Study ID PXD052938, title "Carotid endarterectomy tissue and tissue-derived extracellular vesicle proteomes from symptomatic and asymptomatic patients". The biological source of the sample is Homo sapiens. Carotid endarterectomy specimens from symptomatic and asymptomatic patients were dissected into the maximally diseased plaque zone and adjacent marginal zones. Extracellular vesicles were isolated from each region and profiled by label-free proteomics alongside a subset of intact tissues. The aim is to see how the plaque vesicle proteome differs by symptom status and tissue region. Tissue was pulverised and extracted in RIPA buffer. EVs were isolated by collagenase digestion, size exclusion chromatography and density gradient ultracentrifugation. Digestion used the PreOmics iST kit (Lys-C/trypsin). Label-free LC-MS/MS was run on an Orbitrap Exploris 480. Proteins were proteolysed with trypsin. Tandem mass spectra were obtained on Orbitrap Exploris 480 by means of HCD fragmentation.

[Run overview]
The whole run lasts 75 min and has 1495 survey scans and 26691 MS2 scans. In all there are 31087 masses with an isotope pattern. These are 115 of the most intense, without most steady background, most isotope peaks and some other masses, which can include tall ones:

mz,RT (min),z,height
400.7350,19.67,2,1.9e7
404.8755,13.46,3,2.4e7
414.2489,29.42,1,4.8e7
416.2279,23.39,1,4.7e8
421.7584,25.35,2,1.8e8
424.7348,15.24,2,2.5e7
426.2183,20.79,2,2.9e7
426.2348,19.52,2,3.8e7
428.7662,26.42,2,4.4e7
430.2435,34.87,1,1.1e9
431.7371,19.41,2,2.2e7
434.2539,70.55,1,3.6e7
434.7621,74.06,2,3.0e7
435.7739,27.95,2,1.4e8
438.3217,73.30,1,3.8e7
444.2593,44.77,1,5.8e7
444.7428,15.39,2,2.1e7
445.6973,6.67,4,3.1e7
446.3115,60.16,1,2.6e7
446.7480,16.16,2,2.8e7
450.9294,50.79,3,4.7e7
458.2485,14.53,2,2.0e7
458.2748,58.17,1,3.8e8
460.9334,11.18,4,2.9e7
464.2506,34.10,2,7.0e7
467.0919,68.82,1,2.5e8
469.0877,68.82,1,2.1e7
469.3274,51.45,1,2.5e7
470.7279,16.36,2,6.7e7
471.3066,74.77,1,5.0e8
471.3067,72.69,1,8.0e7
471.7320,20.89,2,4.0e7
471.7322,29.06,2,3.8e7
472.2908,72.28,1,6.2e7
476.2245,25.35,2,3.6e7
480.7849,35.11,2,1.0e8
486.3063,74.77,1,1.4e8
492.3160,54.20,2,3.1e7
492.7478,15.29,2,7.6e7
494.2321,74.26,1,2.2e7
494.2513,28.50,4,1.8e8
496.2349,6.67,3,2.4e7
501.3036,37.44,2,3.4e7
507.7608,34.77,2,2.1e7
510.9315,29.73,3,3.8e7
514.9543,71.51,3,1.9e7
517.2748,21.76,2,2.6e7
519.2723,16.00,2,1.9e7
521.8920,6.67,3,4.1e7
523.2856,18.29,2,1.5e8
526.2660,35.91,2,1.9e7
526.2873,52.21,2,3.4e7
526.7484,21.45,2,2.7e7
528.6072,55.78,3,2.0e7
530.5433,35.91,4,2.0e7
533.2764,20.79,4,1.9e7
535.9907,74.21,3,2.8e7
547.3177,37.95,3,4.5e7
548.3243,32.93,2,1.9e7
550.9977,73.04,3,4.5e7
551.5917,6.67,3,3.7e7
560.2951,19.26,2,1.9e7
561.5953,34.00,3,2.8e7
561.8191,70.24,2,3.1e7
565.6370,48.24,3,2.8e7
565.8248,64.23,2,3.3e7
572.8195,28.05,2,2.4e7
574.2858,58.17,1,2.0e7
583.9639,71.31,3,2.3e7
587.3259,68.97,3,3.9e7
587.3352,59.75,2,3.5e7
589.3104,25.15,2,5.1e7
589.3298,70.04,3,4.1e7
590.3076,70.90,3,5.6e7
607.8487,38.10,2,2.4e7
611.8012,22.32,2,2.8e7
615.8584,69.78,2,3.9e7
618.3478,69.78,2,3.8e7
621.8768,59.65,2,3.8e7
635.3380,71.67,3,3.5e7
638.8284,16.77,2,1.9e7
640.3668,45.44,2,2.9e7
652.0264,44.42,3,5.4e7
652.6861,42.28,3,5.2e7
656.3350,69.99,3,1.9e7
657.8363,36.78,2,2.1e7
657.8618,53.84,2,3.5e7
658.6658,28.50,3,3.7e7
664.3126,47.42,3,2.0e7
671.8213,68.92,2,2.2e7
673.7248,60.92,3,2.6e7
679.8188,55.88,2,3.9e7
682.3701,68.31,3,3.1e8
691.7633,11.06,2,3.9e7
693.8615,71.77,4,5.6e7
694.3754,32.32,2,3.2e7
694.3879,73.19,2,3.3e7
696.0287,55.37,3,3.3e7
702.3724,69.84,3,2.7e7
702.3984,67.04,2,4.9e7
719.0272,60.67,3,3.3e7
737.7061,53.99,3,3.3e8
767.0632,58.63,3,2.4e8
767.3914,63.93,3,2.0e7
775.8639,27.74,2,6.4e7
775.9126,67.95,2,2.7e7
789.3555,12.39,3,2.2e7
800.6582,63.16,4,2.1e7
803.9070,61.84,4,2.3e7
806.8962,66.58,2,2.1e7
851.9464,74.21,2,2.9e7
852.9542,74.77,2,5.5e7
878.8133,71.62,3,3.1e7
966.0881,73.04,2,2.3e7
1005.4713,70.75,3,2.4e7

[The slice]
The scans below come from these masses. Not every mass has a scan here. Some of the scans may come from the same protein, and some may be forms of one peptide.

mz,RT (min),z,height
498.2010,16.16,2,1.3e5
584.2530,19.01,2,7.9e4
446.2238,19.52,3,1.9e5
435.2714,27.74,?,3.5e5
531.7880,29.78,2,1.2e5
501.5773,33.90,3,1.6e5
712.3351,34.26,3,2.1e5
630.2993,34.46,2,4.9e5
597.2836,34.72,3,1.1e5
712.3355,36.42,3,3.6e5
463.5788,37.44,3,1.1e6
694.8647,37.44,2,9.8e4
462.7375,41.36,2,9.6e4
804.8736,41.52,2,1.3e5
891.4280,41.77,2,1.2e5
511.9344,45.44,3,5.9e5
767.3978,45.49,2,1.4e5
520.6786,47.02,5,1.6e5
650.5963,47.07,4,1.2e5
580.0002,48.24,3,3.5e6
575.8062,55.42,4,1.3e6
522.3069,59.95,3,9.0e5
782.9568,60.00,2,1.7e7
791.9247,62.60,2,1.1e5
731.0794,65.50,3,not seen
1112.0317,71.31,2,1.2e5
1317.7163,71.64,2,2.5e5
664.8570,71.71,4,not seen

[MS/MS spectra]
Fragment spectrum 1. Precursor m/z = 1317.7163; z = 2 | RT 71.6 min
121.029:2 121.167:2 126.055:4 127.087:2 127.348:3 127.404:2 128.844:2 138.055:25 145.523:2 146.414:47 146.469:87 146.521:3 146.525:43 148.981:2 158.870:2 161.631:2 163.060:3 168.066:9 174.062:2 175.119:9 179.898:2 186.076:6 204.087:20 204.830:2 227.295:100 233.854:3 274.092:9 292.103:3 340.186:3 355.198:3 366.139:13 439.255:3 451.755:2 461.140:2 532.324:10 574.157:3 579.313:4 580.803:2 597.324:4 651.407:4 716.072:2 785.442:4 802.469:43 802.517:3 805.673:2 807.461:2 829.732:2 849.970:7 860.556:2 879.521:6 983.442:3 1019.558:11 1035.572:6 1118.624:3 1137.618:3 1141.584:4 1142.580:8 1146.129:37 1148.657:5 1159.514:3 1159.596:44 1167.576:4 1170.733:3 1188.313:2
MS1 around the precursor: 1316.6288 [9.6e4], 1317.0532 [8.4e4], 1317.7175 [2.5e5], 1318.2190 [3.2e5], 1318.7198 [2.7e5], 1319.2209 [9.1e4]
Possible identities:
  TLEGPVPLEVIVIDQNDNRPIFR, 90%
Annotation: y1 175.119; int(PLE) 340.186; int(VPLE) 439.255; y4 532.324; b6-H2O 579.313; b6 597.324; int(PLEVIV) 651.407; y6-NH3 785.442; y6 802.469; b8 807.461; y14++ 849.970; y17++ 1019.558; b10 1035.572; y20-NH3++ 1137.618; y9-H2O 1141.584; y9-NH3 1142.580; y20++ 1146.129; b11 1148.657; y9 1159.596

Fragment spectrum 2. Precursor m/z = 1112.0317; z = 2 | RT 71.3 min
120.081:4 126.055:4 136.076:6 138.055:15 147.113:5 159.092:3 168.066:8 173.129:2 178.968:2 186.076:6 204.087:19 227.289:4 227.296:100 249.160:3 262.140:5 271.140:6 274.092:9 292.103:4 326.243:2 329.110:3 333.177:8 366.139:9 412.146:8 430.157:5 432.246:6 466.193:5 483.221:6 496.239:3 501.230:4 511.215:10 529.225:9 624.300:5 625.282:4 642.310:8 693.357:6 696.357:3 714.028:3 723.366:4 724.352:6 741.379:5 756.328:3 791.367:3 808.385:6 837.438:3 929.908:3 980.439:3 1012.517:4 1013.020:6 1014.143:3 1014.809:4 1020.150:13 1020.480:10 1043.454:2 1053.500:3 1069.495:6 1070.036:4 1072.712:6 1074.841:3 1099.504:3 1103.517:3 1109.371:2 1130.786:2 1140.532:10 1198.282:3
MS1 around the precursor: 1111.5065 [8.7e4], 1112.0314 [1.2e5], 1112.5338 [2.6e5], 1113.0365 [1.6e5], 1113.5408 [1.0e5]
Possible identities:
  EENGVLVLNDANFDNFVADK, 99%
Annotation: F immonium 120.081; y1 147.113; y2 262.140; int(NGV) 271.140; int(LVL) 326.243; y3 333.177; b4-H2O 412.146; b4 430.157; y4 432.246; a5 501.230; b5-H2O 511.215; b5 529.225; b6-H2O 624.300; b6-NH3 625.282; b6 642.310; y6 693.357; b7-H2O 723.366; b7-NH3 724.352; b7 741.379; y7 808.385; b8-NH3 837.438; y9 1069.495; precursor-NH3++ 1103.517; y10 1140.532

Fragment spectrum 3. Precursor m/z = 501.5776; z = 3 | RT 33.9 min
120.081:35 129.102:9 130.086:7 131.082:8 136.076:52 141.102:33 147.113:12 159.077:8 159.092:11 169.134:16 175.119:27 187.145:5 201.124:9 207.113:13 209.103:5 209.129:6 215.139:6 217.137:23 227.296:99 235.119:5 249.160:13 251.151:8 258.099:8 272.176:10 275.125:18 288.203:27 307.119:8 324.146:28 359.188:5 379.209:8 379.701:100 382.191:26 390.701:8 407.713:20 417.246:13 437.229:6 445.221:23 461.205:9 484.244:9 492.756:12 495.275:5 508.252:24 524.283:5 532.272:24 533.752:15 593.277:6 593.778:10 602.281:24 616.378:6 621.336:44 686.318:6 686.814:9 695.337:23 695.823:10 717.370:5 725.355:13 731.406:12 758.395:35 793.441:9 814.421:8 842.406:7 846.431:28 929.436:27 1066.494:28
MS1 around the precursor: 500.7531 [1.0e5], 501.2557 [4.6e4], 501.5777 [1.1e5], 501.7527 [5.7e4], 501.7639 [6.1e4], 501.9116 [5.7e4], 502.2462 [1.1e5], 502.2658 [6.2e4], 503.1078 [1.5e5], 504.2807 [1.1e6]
Possible identities:
  IWHHSFYN[Deamidated]ELR, 99%
Annotation: F immonium 120.081; Y immonium 136.076; W immonium 159.092; y1 175.119; y3++ 209.129; a2 272.176; y2 288.203; y3 417.246; b3 437.229; int(WHH) 461.205; y4 532.272; y8++ 533.752; y9-H2O++ 593.277; y9++ 602.281; y10-H2O++ 686.318; y10-NH3++ 686.814; y5 695.337; y6 842.406; y7 929.436; y8 1066.494

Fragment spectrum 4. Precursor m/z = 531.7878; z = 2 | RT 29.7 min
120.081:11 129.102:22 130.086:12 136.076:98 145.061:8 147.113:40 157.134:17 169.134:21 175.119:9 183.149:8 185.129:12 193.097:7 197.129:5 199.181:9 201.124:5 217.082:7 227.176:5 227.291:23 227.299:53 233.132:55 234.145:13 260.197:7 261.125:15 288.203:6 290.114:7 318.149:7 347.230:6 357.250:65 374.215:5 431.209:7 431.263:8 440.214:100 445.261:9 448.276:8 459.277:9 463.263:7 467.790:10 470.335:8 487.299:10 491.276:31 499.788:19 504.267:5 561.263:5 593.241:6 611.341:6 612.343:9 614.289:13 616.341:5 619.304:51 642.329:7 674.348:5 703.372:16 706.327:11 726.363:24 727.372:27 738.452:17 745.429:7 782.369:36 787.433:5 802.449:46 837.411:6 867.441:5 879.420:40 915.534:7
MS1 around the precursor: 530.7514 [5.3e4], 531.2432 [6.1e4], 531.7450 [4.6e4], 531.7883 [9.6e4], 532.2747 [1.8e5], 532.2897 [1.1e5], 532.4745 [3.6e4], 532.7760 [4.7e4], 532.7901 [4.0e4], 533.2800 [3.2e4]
Possible identities:
  M[Oxidation]LGM[Oxidation]QIPIK, 99%
Annotation: y1-H2O 129.102; y1-NH3 130.086; y1 147.113; b2-CH4SO 197.129; a2 233.132; y2 260.197; b2 261.125; b3 318.149; y3 357.250; y4 470.335; precursor-CH4SO++ 499.788; b5 593.241; b6-CH4SO 642.329; b6 706.327; y7-CH4SO 738.452; y6 745.429; y7 802.449; y8 915.534

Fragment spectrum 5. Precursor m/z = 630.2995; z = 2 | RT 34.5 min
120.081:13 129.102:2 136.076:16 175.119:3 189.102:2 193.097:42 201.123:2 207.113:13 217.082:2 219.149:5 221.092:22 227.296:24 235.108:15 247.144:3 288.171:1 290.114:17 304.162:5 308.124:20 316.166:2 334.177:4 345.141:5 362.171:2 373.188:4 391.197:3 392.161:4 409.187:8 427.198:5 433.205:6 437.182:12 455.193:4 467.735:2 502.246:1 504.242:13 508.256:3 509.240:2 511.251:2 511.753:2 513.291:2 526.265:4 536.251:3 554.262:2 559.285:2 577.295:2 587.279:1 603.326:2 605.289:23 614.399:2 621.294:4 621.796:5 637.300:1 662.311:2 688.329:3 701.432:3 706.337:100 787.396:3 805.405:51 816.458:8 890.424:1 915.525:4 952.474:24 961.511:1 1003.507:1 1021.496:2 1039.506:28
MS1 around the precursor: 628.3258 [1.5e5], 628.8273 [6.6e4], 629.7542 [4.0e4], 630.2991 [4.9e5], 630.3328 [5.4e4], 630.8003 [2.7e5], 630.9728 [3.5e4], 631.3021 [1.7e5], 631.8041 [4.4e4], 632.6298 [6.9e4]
Possible identities:
  GYSFVTTAERE, 99%
Annotation: F immonium 120.081; Y immonium 136.076; a2 193.097; int(VT) 201.123; int(SF-CO) 207.113; int(FV-CO) 219.149; b2 221.092; int(SF) 235.108; int(FV) 247.144; b3-H2O 290.114; y2 304.162; b3 308.124; int(SFV-H2O) 316.166; int(SFV) 334.177; a4 427.198; y3 433.205; b4-H2O 437.182; b4 455.193; y8-H2O++ 467.735; y4 504.242; y9-H2O++ 511.251; y9-H2O++ isotope 511.753; a5 526.265; b5-H2O 536.251; b5 554.262; y5-H2O 587.279; y5 605.289; precursor-H2O++ 621.294; precursor-H2O++ isotope 621.796; b6-H2O 637.300; y6-H2O 688.329; y6 706.337; y7-H2O 787.396; y7 805.405; y8 952.474; y9-H2O 1021.496; y9 1039.506

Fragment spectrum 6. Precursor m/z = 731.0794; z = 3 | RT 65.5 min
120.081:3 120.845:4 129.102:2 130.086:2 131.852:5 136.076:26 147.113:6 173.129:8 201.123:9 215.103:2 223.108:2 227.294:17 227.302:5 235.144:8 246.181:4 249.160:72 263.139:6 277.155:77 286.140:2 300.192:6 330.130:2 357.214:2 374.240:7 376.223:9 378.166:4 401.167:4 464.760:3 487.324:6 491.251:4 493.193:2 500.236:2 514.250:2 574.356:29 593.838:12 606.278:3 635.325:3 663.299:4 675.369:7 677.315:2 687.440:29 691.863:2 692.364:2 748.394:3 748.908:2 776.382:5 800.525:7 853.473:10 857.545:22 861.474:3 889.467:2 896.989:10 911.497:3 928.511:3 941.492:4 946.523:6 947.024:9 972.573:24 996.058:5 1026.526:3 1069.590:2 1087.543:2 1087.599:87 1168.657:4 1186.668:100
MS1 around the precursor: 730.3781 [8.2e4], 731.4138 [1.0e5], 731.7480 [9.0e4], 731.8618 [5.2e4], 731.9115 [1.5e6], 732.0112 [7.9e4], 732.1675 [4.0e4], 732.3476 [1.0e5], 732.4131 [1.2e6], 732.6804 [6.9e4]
Possible identities:
  SIVVSPILIPEN[Deamidated]QRQPFPR, 90%
Annotation: F immonium 120.081; a2 173.129; b2 201.123; b3 300.192; y7++ 464.760; y10++ 635.325; y11++ 691.863; y11++ isotope 692.364; y14++ 853.473; y15++ 896.989; y7 928.511; y16++ 946.523; y16++ isotope 947.024; y17++ 996.058

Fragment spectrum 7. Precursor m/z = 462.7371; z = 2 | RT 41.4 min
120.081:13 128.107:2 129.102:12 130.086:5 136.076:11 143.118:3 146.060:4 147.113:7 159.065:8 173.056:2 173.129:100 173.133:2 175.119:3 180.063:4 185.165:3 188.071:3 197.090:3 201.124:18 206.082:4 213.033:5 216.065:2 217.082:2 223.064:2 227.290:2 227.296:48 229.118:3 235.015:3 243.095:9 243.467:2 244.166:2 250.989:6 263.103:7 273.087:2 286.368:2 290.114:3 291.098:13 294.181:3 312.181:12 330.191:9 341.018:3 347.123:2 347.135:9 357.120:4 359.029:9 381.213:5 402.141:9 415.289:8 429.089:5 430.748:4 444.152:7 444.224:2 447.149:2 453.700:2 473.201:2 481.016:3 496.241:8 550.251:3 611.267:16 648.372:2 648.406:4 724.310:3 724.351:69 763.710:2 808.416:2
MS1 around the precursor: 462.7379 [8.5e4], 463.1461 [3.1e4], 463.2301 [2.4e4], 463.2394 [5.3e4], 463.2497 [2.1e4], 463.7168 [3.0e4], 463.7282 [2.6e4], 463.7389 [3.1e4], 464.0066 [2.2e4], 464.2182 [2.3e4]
Possible identities:
  SILDDSFK, 99%
Annotation: F immonium 120.081; y1-H2O 129.102; y1-NH3 130.086; y1 147.113; a2 173.129; b2 201.124; int(LD) 229.118; y2 294.181; y3 381.213; y4 496.241; y5 611.267; y6 724.351

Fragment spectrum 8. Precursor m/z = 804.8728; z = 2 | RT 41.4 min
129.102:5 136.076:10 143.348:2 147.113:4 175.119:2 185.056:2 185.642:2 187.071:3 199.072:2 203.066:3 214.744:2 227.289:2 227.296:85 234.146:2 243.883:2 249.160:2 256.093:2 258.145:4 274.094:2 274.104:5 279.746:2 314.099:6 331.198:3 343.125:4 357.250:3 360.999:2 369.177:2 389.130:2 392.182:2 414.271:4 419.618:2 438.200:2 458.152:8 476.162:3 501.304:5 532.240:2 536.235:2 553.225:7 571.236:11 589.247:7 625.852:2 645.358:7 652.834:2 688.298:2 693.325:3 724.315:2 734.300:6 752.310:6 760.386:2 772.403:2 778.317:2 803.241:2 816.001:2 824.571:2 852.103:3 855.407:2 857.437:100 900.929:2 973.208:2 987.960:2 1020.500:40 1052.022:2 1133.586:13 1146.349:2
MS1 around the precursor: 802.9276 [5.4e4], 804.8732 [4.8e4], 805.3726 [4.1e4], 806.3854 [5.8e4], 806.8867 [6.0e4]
Possible identities:
  DSEGSLYPDGSSGPLK, 99%
Annotation: y1-H2O 129.102; Y immonium 136.076; y1 147.113; b2-H2O 185.056; int(EG) 187.071; b2 203.066; int(SEG-H2O) 256.093; int(GSL) 258.145; int(SEG) 274.104; b3-H2O 314.099; y3 357.250; b4 389.130; y4 414.271; b5-H2O 458.152; b5 476.162; y5 501.304; b6-H2O 571.236; b6 589.247; y7 645.358; a7 724.315; b7-H2O 734.300; b7 752.310; y8 760.386; y9 857.437; y10 1020.500; y11 1133.586

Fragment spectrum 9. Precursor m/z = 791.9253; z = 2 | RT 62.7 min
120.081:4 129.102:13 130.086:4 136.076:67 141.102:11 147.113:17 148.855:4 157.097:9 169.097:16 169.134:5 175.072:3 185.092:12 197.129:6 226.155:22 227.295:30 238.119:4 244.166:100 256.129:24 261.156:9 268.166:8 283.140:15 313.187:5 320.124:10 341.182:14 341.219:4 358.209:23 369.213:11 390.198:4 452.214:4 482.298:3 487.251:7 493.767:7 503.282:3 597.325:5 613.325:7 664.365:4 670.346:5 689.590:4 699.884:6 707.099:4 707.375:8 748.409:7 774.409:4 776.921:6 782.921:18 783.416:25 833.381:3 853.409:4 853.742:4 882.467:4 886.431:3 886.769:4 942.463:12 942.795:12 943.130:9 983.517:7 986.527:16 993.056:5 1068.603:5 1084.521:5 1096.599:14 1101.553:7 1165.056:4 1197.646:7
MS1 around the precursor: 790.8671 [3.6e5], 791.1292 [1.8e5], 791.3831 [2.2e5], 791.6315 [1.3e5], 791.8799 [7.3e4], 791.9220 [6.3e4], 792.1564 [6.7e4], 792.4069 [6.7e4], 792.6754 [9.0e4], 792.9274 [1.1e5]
Possible identities:
  SPALLDRETLENPK, 99%
Annotation: y1-H2O 129.102; y1-NH3 130.086; int(PA-CO) 141.102; y1 147.113; a2 157.097; int(PA) 169.097; b2 185.092; y2-H2O 226.155; b3-H2O 238.119; y2 244.166; b3 256.129; y3-NH3 341.182; a4 341.219; y3 358.209; b4 369.213; b5 482.298; y4 487.251; y8++ 493.767; b6 597.325; b11++ 613.325; y11++ 664.365; b12++ 670.346; y12++ 699.884; y13++ 748.409; precursor-H2O++ 782.921; precursor-NH3++ 783.416; b8 882.467; b9 983.517; y8 986.527; a10 1068.603; y9-NH3 1084.521; b10 1096.599; y9 1101.553

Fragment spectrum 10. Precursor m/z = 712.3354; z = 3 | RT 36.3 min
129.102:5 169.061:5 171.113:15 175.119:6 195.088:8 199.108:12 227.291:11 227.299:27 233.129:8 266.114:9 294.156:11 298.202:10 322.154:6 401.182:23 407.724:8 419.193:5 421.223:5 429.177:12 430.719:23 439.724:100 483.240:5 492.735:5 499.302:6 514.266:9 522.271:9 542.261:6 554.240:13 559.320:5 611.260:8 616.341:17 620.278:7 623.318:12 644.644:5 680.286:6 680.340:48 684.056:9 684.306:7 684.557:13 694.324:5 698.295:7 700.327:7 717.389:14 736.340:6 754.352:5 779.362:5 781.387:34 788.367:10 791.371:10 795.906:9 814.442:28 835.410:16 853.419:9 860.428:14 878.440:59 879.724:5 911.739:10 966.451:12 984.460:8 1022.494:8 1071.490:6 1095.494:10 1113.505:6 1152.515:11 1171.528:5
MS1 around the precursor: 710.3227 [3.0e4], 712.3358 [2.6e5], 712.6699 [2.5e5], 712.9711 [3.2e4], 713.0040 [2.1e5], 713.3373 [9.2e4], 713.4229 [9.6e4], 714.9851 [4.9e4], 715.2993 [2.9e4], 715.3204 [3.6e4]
Possible identities:
  EGPYIGHVMEGSPTGTTVM[Oxidation]R, 99%
Annotation: b2-H2O 169.061; int(IG) 171.113; y1 175.119; int(GH) 195.088; int(PT) 199.108; b3-H2O 266.114; int(GHV) 294.156; y2 322.154; y8-CH4SO++ 407.724; y3 421.223; b4-H2O 429.177; y8-H2O++ 430.719; y8++ 439.724; y9++ 483.240; b9++ 492.735; y4 522.271; b5-H2O 542.261; y5-CH4SO 559.320; y6-CH4SO 616.341; b12-H2O++ 620.278; y5 623.318; y6 680.340; y7-CH4SO 717.389; b7-H2O 736.340; b7 754.352; y15-H2O++ 779.362; y7 781.387; y15++ 788.367; y8-CH4SO 814.442; b8-H2O 835.410; b8 853.419; y8-H2O 860.428; y8 878.440; b9-H2O 966.451; b9 984.460; y10 1022.494; b10-H2O 1095.494; b10 1113.505; b11-H2O 1152.515

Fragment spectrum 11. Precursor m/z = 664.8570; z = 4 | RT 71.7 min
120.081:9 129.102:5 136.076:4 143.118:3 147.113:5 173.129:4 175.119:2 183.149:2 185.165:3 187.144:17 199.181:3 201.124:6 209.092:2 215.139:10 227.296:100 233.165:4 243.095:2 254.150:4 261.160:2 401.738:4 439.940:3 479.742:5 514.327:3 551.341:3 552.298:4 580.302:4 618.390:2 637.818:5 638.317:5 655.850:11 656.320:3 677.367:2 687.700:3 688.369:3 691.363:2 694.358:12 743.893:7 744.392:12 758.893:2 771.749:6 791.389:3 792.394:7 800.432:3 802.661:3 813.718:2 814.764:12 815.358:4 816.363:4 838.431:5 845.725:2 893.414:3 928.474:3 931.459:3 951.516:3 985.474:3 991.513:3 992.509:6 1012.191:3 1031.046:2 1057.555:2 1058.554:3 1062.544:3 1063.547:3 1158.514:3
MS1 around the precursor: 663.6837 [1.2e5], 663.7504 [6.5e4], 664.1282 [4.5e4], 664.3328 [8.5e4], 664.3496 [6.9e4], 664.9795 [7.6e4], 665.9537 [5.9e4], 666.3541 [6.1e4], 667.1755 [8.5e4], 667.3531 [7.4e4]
Possible identities:
  TLEGPVPLEVIVIDQNDNRPIFR and a sodium ion in place of a proton (+21.982 Da), position not fixed by the fragments, 40%
  something unlisted, 60%
Annotation: F immonium 120.081; y1 175.119; a2 187.144; b2 215.139; int(GPV) 254.150; y6++ 401.738; y9++ 580.302; y10++ 637.818; y10++ isotope 638.317; y11++ 694.358; y12++ 743.893; y12++ isotope 744.392; y20+++ 771.749; y13++ 800.432; y21+++ 814.764; b10 1057.555; b10 isotope 1058.554

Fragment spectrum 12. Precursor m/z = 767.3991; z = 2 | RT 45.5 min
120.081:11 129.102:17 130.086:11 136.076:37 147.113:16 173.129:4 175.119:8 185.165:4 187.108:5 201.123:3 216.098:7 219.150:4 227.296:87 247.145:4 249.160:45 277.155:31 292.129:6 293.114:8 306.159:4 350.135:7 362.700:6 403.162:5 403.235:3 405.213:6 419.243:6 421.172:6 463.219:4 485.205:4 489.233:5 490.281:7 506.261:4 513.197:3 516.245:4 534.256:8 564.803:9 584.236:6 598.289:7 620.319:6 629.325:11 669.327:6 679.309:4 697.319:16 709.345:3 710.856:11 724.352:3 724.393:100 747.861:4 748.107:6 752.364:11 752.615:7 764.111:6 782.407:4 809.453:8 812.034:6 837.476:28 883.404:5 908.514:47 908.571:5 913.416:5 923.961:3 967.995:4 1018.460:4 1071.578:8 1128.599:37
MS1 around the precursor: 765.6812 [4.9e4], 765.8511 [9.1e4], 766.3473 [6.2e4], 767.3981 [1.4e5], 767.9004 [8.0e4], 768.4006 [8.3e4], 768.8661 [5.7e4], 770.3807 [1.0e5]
Possible identities:
  IYEGYALPHAIMR, 99%
Annotation: Y immonium 136.076; y1 175.119; a2 249.160; b2 277.155; int(GYA) 292.129; int(YE) 293.114; y2 306.159; int(YEG) 350.135; y6++ 362.700; int(GYAL) 405.213; y3 419.243; int(EGYA) 421.172; b4 463.219; y4 490.281; int(YEGY) 513.197; y10++ 564.803; y11-H2O++ 620.319; y11++ 629.325; a6 669.327; b6-H2O 679.309; b6 697.319; y12++ 710.856; y6 724.393; y7 837.476; y8 908.514; y9 1071.578; y10 1128.599

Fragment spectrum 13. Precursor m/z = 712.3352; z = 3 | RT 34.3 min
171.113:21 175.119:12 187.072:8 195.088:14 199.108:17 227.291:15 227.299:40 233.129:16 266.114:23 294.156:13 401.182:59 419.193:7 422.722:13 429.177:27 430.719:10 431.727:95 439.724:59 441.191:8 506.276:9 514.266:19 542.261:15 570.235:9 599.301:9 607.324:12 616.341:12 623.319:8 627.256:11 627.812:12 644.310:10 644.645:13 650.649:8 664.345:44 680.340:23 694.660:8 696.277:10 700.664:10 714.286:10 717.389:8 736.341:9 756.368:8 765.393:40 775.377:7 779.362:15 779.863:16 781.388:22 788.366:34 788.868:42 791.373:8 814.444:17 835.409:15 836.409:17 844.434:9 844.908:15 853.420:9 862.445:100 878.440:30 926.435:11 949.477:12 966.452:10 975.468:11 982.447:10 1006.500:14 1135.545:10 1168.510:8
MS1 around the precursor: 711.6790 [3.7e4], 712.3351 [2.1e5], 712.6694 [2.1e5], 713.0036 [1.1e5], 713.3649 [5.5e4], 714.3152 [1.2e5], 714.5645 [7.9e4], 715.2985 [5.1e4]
Same precursor as scan 10, but 2 min earlier. A modification may sit on another residue here, which would move the fragments between the two sites. Shared peaks include that scan's b8, y1 and y15++.
Possible identities:
  EGPYIGHVM[Oxidation]EGSPTGTTVMR, 99%
Annotation: int(IG) 171.113; y1 175.119; b2 187.072; int(GH) 195.088; int(PT) 199.108; b3-H2O 266.114; int(GHV) 294.156; y8-H2O++ 422.722; b4-H2O 429.177; y8++ 431.727; int(GHVM[Oxidation]) 441.191; y4 506.276; b5-H2O 542.261; y5 607.324; y6 664.345; y15-CH4SO++ 756.368; y7 765.393; y15-H2O++ 779.362; y15-H2O++ isotope 779.863; y15++ 788.366; y15++ isotope 788.868; b8-H2O 835.409; y8-H2O 844.434; y16++ 844.908; b8 853.420; y8 862.445; y17++ 926.435; y9 949.477; y18-NH3++ 966.452; b9-H2O 982.447; y10 1006.500; y11 1135.545; b11-H2O 1168.510

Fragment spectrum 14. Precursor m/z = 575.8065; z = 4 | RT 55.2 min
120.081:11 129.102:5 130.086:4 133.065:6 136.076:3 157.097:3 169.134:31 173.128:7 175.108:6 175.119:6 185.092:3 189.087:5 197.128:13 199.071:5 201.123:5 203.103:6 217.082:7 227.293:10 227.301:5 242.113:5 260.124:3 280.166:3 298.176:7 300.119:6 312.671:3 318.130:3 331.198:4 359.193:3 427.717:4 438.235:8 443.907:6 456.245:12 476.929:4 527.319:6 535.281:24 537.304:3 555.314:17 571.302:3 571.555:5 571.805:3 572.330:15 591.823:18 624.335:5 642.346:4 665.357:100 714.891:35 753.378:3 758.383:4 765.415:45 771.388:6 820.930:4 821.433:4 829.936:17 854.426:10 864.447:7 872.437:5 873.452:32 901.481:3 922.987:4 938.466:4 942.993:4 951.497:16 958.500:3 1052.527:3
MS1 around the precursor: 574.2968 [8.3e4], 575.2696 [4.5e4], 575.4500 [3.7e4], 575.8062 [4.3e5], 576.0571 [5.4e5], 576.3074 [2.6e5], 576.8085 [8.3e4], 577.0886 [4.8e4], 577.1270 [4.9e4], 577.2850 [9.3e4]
Possible identities:
  PVTTGVSETVFLPREDHLFR, 99%
Annotation: F immonium 120.081; int(GV-CO) 129.102; int(GV) 157.097; a2 169.134; int(VT-CO) 173.128; int(TT-CO) 175.108; y1 175.119; int(TT-H2O) 185.092; int(SE-CO) 189.087; b2 197.128; int(SE-H2O) 199.071; int(VT) 201.123; int(TT) 203.103; int(SE) 217.082; int(TTG-H2O) 242.113; int(TTG) 260.124; b3-H2O 280.166; b3 298.176; int(SET-H2O) 300.119; int(SET) 318.130; int(VTTG) 359.193; b5-H2O 438.235; y10+++ 443.907; b5 456.245; y11+++ 476.929; a6 527.319; y8++ 535.281; b6-H2O 537.304; b6 555.314; precursor-H2O++++ 571.302; precursor-NH3++++ 571.555; precursor-NH3++++ isotope 571.805; y4 572.330; y9++ 591.823; b7-H2O 624.335; b7 642.346; y10++ 665.357; y11++ 714.891; b8-H2O 753.378; y12++ 765.415; b8 771.388; y13-H2O++ 820.930; y13-H2O++ isotope 821.433; y13++ 829.936; b9-H2O 854.426; y14-H2O++ 864.447; b9 872.437; y14++ 873.452; y15++ 922.987; y16-NH3++ 942.993; y16++ 951.497

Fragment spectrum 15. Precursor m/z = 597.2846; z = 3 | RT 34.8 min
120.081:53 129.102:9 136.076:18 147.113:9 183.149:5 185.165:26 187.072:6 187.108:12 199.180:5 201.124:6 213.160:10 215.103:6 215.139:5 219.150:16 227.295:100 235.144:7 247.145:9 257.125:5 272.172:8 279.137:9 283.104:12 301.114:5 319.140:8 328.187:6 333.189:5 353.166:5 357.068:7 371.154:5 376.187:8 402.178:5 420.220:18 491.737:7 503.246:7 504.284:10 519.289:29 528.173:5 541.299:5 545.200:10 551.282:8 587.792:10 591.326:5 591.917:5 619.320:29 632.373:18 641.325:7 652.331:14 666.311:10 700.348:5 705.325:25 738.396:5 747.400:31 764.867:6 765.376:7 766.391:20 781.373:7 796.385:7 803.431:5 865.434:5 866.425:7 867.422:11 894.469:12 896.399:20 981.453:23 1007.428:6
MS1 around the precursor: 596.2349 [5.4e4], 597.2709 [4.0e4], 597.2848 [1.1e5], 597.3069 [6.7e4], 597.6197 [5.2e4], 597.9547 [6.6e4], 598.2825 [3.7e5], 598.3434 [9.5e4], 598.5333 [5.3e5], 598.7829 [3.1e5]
Possible identities:
  VRYEAFQDETFQEK, 99%
Annotation: b2-NH3++ 120.081; y1-H2O 129.102; Y immonium 136.076; y1 147.113; y4 551.282; a5 591.326; b5 619.320; y5 652.331; a6 738.396; b6 766.391; y6 781.373; y7 896.399; y8-NH3 1007.428

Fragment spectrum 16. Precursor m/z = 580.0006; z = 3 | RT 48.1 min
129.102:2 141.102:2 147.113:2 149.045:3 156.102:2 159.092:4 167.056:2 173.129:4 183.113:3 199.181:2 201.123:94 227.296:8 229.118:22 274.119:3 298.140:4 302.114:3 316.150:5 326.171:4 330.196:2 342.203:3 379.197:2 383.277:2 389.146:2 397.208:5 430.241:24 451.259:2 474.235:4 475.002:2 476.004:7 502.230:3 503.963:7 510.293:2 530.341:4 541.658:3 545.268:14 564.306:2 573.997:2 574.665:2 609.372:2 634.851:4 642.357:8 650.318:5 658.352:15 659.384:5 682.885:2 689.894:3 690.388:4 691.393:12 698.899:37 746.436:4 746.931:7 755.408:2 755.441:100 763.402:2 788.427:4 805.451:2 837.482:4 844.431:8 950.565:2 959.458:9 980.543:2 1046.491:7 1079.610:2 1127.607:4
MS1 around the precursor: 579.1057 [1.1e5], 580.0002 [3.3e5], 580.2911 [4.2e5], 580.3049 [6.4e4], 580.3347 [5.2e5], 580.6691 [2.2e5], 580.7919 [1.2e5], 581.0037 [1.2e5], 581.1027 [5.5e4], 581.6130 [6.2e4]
Possible identities:
  DILLRPELEELRNK, 99%
Annotation: y1-H2O 129.102; y1 147.113; a2 201.123; b2 229.118; y5++ 330.196; b3 342.203; int(LLR) 383.277; y7++ 451.259; y12+++ 503.963; y4 530.341; y13+++ 541.658; y9++ 564.306; precursor-H2O+++ 573.997; y10++ 642.357; y5 659.384; y11-H2O++ 689.894; y11-NH3++ 690.388; y11++ 698.899; y12-H2O++ 746.436; y12-NH3++ 746.931; y12++ 755.441; y6 788.427; b7 837.482; b8 950.565; b9 1079.610; y9 1127.607

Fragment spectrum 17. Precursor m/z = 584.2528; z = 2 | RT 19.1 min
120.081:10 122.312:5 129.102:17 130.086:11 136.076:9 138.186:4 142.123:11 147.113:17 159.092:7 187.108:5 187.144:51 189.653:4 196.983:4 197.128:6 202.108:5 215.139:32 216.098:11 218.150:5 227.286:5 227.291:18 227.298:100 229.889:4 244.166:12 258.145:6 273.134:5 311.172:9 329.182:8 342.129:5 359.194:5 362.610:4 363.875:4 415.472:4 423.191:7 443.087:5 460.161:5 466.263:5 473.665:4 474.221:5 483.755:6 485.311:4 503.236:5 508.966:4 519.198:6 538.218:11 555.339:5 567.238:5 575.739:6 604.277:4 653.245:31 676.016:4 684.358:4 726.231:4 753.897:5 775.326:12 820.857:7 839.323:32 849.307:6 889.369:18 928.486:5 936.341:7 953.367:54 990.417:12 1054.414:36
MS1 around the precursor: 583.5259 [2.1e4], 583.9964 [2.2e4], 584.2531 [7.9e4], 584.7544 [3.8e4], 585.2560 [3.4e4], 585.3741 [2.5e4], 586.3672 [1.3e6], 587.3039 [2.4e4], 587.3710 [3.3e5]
Possible identities:
  ITNWDDM[Oxidation]EK, 99%
Annotation: y1-H2O 129.102; y1-NH3 130.086; y1 147.113; W immonium 159.092; a2 187.144; b2-H2O 197.128; b2 215.139; int(TN) 216.098; y2-H2O 258.145; b3-H2O 311.172; b3 329.182; y3-CH4SO 359.194; y3 423.191; y4-CH4SO 474.221; y8-NH3++ 519.198; y4 538.218; precursor-NH3++ 575.739; y5 653.245; y6-CH4SO 775.326; y6 839.323; y7-CH4SO 889.369; y7-NH3 936.341; y7 953.367; y8-CH4SO 990.417; y8 1054.414

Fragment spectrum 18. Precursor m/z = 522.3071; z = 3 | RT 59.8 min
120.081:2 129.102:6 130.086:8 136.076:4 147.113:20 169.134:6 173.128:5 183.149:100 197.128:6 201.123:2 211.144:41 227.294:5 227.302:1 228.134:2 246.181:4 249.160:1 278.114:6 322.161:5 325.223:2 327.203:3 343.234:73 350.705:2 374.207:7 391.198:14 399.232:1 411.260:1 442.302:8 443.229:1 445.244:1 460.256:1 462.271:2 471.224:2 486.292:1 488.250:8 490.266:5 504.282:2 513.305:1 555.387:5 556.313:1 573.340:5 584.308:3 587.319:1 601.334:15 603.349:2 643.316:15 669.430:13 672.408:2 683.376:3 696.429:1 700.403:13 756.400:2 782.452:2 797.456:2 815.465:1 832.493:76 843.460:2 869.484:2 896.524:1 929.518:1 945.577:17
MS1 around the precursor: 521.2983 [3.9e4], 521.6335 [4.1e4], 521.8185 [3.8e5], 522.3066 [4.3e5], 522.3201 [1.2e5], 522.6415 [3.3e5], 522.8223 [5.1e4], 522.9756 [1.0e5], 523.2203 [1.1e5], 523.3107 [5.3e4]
Possible identities:
  SIVVSPILIPENQR, 90%
Annotation: a2 173.128; b2 201.123; y5++ 322.161; b5 486.292; y5 643.316; b7 696.429; y6 756.400; y7 869.484

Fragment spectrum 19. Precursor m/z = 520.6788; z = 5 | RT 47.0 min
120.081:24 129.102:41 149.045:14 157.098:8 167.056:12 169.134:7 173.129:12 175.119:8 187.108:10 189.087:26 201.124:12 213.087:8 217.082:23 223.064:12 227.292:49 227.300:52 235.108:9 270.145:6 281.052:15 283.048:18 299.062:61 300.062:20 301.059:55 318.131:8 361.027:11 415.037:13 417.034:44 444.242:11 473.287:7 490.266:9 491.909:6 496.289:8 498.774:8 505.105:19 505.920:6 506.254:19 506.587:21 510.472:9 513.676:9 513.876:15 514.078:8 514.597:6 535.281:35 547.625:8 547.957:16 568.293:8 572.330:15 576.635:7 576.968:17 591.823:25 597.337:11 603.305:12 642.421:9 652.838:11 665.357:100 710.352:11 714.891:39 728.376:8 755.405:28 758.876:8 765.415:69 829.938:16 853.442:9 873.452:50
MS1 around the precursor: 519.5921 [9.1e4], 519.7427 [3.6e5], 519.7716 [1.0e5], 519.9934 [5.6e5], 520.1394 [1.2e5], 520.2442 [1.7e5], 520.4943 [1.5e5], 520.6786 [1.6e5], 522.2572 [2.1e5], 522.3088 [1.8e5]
Compared with scan 14, this peptide measures about 299.16 Da heavier. Shared peaks include that scan's y4, y8++, y9++, y10++, y11++, y12++, y13++ and y14++. Moved by the same mass: scan 14's b2 to 496.289 (b5 here), b3 to 597.337 (b6 here), b5 to 755.405 (b8 here).
Possible identities:
  NGKPVTTGVSETVFLPREDHLFR, 99%
Annotation: F immonium 120.081; y1 175.119; int(SET) 318.131; b5 496.289; y8++ 535.281; y4 572.330; y9++ 591.823; b6 597.337; y10++ 665.357; y11++ 714.891; b8 755.405; y12++ 765.415; y13++ 829.938; y14++ 873.452

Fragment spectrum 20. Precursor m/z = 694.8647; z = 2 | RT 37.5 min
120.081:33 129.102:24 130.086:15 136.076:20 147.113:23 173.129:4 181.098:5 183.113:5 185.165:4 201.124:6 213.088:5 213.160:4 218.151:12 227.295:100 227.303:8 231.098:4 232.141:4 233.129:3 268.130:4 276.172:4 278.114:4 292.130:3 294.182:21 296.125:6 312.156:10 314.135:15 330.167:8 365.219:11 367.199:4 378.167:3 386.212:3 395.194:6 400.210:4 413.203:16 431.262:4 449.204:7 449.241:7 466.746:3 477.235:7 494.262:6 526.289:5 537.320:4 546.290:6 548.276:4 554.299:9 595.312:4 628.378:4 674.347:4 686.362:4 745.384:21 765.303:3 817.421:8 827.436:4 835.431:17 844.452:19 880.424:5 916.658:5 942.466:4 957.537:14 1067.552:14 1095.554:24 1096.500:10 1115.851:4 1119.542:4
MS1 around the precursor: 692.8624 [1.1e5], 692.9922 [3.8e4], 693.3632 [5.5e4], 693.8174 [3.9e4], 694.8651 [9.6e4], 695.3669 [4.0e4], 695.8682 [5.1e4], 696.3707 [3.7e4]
Possible identities:
  LRYEVSSPYFK, 99%
Annotation: F immonium 120.081; y1-H2O 129.102; y1-NH3 130.086; Y immonium 136.076; y1 147.113; y2-H2O 276.172; y2 294.182; b8++ 466.746; b9++ 548.276; y4 554.299; b7-H2O 817.421; y7 827.436; b7 835.431; a9 1067.552; b9 1095.554; y9 1119.542

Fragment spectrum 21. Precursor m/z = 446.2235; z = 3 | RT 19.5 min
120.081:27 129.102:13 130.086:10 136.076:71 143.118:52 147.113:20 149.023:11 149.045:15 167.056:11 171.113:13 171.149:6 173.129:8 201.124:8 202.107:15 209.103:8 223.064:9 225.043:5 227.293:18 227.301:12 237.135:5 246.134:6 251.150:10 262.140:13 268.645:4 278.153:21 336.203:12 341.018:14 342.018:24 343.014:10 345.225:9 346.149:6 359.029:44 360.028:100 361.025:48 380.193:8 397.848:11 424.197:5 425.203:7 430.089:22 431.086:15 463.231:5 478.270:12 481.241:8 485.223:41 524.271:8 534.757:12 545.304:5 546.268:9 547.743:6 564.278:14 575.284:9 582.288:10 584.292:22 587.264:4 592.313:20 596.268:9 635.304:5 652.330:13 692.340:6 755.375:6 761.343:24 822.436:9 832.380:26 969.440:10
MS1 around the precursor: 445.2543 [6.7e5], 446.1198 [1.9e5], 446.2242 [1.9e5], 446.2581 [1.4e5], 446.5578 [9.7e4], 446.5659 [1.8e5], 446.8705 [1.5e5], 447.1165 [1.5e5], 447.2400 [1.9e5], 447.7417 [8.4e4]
Possible identities:
  IHETTYNSIMK, 99%
Annotation: y1-H2O 129.102; y1-NH3 130.086; Y immonium 136.076; y1 147.113; b2 251.150; y2 278.153; b3 380.193; b4-H2O 463.231; y4 478.270; b4 481.241; y9-H2O++ 534.757; b5-H2O 564.278; y5-NH3 575.284; b5 582.288; b10-NH3++ 587.264; y5 592.313; y6 755.375

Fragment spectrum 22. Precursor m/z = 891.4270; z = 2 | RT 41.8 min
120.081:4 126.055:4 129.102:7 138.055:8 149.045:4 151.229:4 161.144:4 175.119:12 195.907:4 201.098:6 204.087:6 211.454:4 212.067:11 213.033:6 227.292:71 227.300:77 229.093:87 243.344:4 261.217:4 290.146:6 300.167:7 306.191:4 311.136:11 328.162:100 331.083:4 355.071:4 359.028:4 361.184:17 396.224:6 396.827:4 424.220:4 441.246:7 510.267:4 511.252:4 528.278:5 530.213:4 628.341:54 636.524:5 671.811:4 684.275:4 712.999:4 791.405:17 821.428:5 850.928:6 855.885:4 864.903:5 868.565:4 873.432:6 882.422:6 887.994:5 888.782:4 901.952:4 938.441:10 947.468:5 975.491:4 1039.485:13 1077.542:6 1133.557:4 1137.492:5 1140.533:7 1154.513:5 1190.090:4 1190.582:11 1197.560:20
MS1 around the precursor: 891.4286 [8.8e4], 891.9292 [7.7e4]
Possible identities:
  NNVLSGGTTM[Oxidation]YPGIADR, 99%
Annotation: y1 175.119; a2 201.098; b2-NH3 212.067; b2 229.093; y2 290.146; a3 300.167; b3-NH3 311.136; b3 328.162; y3 361.184; b4-NH3 424.220; b4 441.246; b5-H2O 510.267; b5-NH3 511.252; b5 528.278; y6 628.341; y7 791.405; precursor-H2O++ 882.422; y8 938.441; y9-CH4SO 975.491; y9 1039.485; y11-CH4SO 1133.557; b11-NH3 1137.492; y10 1140.533; b11 1154.513; y12-CH4SO 1190.582; y11 1197.560

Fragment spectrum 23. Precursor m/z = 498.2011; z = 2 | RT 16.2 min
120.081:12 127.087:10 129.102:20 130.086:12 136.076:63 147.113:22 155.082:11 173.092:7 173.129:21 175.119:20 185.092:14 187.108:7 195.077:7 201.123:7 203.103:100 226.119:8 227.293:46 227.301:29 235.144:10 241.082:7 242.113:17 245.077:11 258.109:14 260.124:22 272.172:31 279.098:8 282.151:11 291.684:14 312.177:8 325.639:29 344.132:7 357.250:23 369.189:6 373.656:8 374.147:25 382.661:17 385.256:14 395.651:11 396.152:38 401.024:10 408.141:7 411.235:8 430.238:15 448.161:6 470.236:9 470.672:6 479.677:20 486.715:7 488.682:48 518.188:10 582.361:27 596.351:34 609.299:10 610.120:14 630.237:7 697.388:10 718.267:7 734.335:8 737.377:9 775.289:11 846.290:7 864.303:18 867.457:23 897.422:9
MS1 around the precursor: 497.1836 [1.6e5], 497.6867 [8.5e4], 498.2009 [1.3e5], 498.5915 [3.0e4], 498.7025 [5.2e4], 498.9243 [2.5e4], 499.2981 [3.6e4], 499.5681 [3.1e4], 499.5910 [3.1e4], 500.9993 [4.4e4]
Possible identities:
  QEYDEAGPS, 55%
  something unlisted, 45%
Annotation: Y immonium 136.076; y2-H2O 185.092; y2 203.103; int(AGP) 226.119; b2-NH3 241.082; y3-H2O 242.113; b2 258.109; y3 260.124; int(EYD) 408.141; b4-H2O 518.188; b6-H2O 718.267; b7-H2O 775.289

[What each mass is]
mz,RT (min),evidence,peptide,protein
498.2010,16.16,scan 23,QEYDEAGPS (uncertain),"ACTA2 (or a close relative), if the peptide is right"
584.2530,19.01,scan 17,ITNWDDM[Oxidation]EK,ACTA2 (or a close relative)
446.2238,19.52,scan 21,IHETTYNSIMK,ACTA2 (or a close relative)
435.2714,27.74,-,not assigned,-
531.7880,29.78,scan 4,M[Oxidation]LGM[Oxidation]QIPIK,HEPH
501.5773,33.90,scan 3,IWHHSFYN[Deamidated]ELR,ACTA2 (or a close relative)
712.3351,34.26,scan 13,EGPYIGHVM[Oxidation]EGSPTGTTVMR,CDH13
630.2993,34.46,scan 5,GYSFVTTAERE,ACTA2 (or a close relative)
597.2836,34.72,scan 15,VRYEAFQDETFQEK,HEPH
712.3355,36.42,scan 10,EGPYIGHVMEGSPTGTTVM[Oxidation]R,CDH13
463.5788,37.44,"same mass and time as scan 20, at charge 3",LRYEVSSPYFK,CDH13
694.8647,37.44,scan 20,LRYEVSSPYFK,CDH13
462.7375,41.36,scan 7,SILDDSFK,HEPH
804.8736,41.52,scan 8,DSEGSLYPDGSSGPLK,HEPH
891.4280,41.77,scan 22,NNVLSGGTTM[Oxidation]YPGIADR,ACTA2 (or a close relative)
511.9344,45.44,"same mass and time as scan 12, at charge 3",IYEGYALPHAIMR,ACTA2 (or a close relative)
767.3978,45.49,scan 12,IYEGYALPHAIMR,ACTA2 (or a close relative)
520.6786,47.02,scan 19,NGKPVTTGVSETVFLPREDHLFR,HLA-DRA
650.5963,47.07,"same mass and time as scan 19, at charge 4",NGKPVTTGVSETVFLPREDHLFR,HLA-DRA
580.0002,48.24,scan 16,DILLRPELEELRNK,CYB5R3
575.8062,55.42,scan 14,PVTTGVSETVFLPREDHLFR,HLA-DRA
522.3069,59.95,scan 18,SIVVSPILIPENQR,CDH13
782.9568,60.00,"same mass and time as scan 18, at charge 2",SIVVSPILIPENQR,CDH13
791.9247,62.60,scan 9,SPALLDRETLENPK,CDH13
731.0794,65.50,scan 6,SIVVSPILIPEN[Deamidated]QRQPFPR,CDH13
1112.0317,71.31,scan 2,EENGVLVLNDANFDNFVADK,PDIA4
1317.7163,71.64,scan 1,TLEGPVPLEVIVIDQNDNRPIFR,CDH13
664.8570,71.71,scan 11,"TLEGPVPLEVIVIDQNDNRPIFR, carrying a sodium ion in place of a proton (+21.982 Da) at an undetermined site (only a guess)","CDH13, if the peptide is right"

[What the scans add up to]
- Scans 1, 6, 9, 10, 13, 18 and 20: 6 peptides of Cadherin-13 (CDH13, P55290). These scans cover residues 64-74, 139-157, 224-266 and 313-326 of its 713 residues. Scan 11 may belong here too.
- Scans 3, 5, 12, 17, 21 and 22: 6 peptides of Actin, aortic smooth muscle (ACTA2, P62736). These scans cover residues 78-97, 167-179, 199-209, 276-286 and 298-314 of its 377 residues. Each could also come from a close relative. Scan 23 may belong here too.
- Scans 4, 7, 8 and 15: 4 peptides of Hephaestin (HEPH, Q9BQS7). These scans cover residues 135-150, 431-444, 1095-1103 and 1145-1152 of its 1158 residues.
- Scans 14 and 19: 2 peptides of HLA class II histocompatibility antigen, DR alpha chain (HLA-DRA, P01903). These scans cover residues 149-171 of its 254 residues.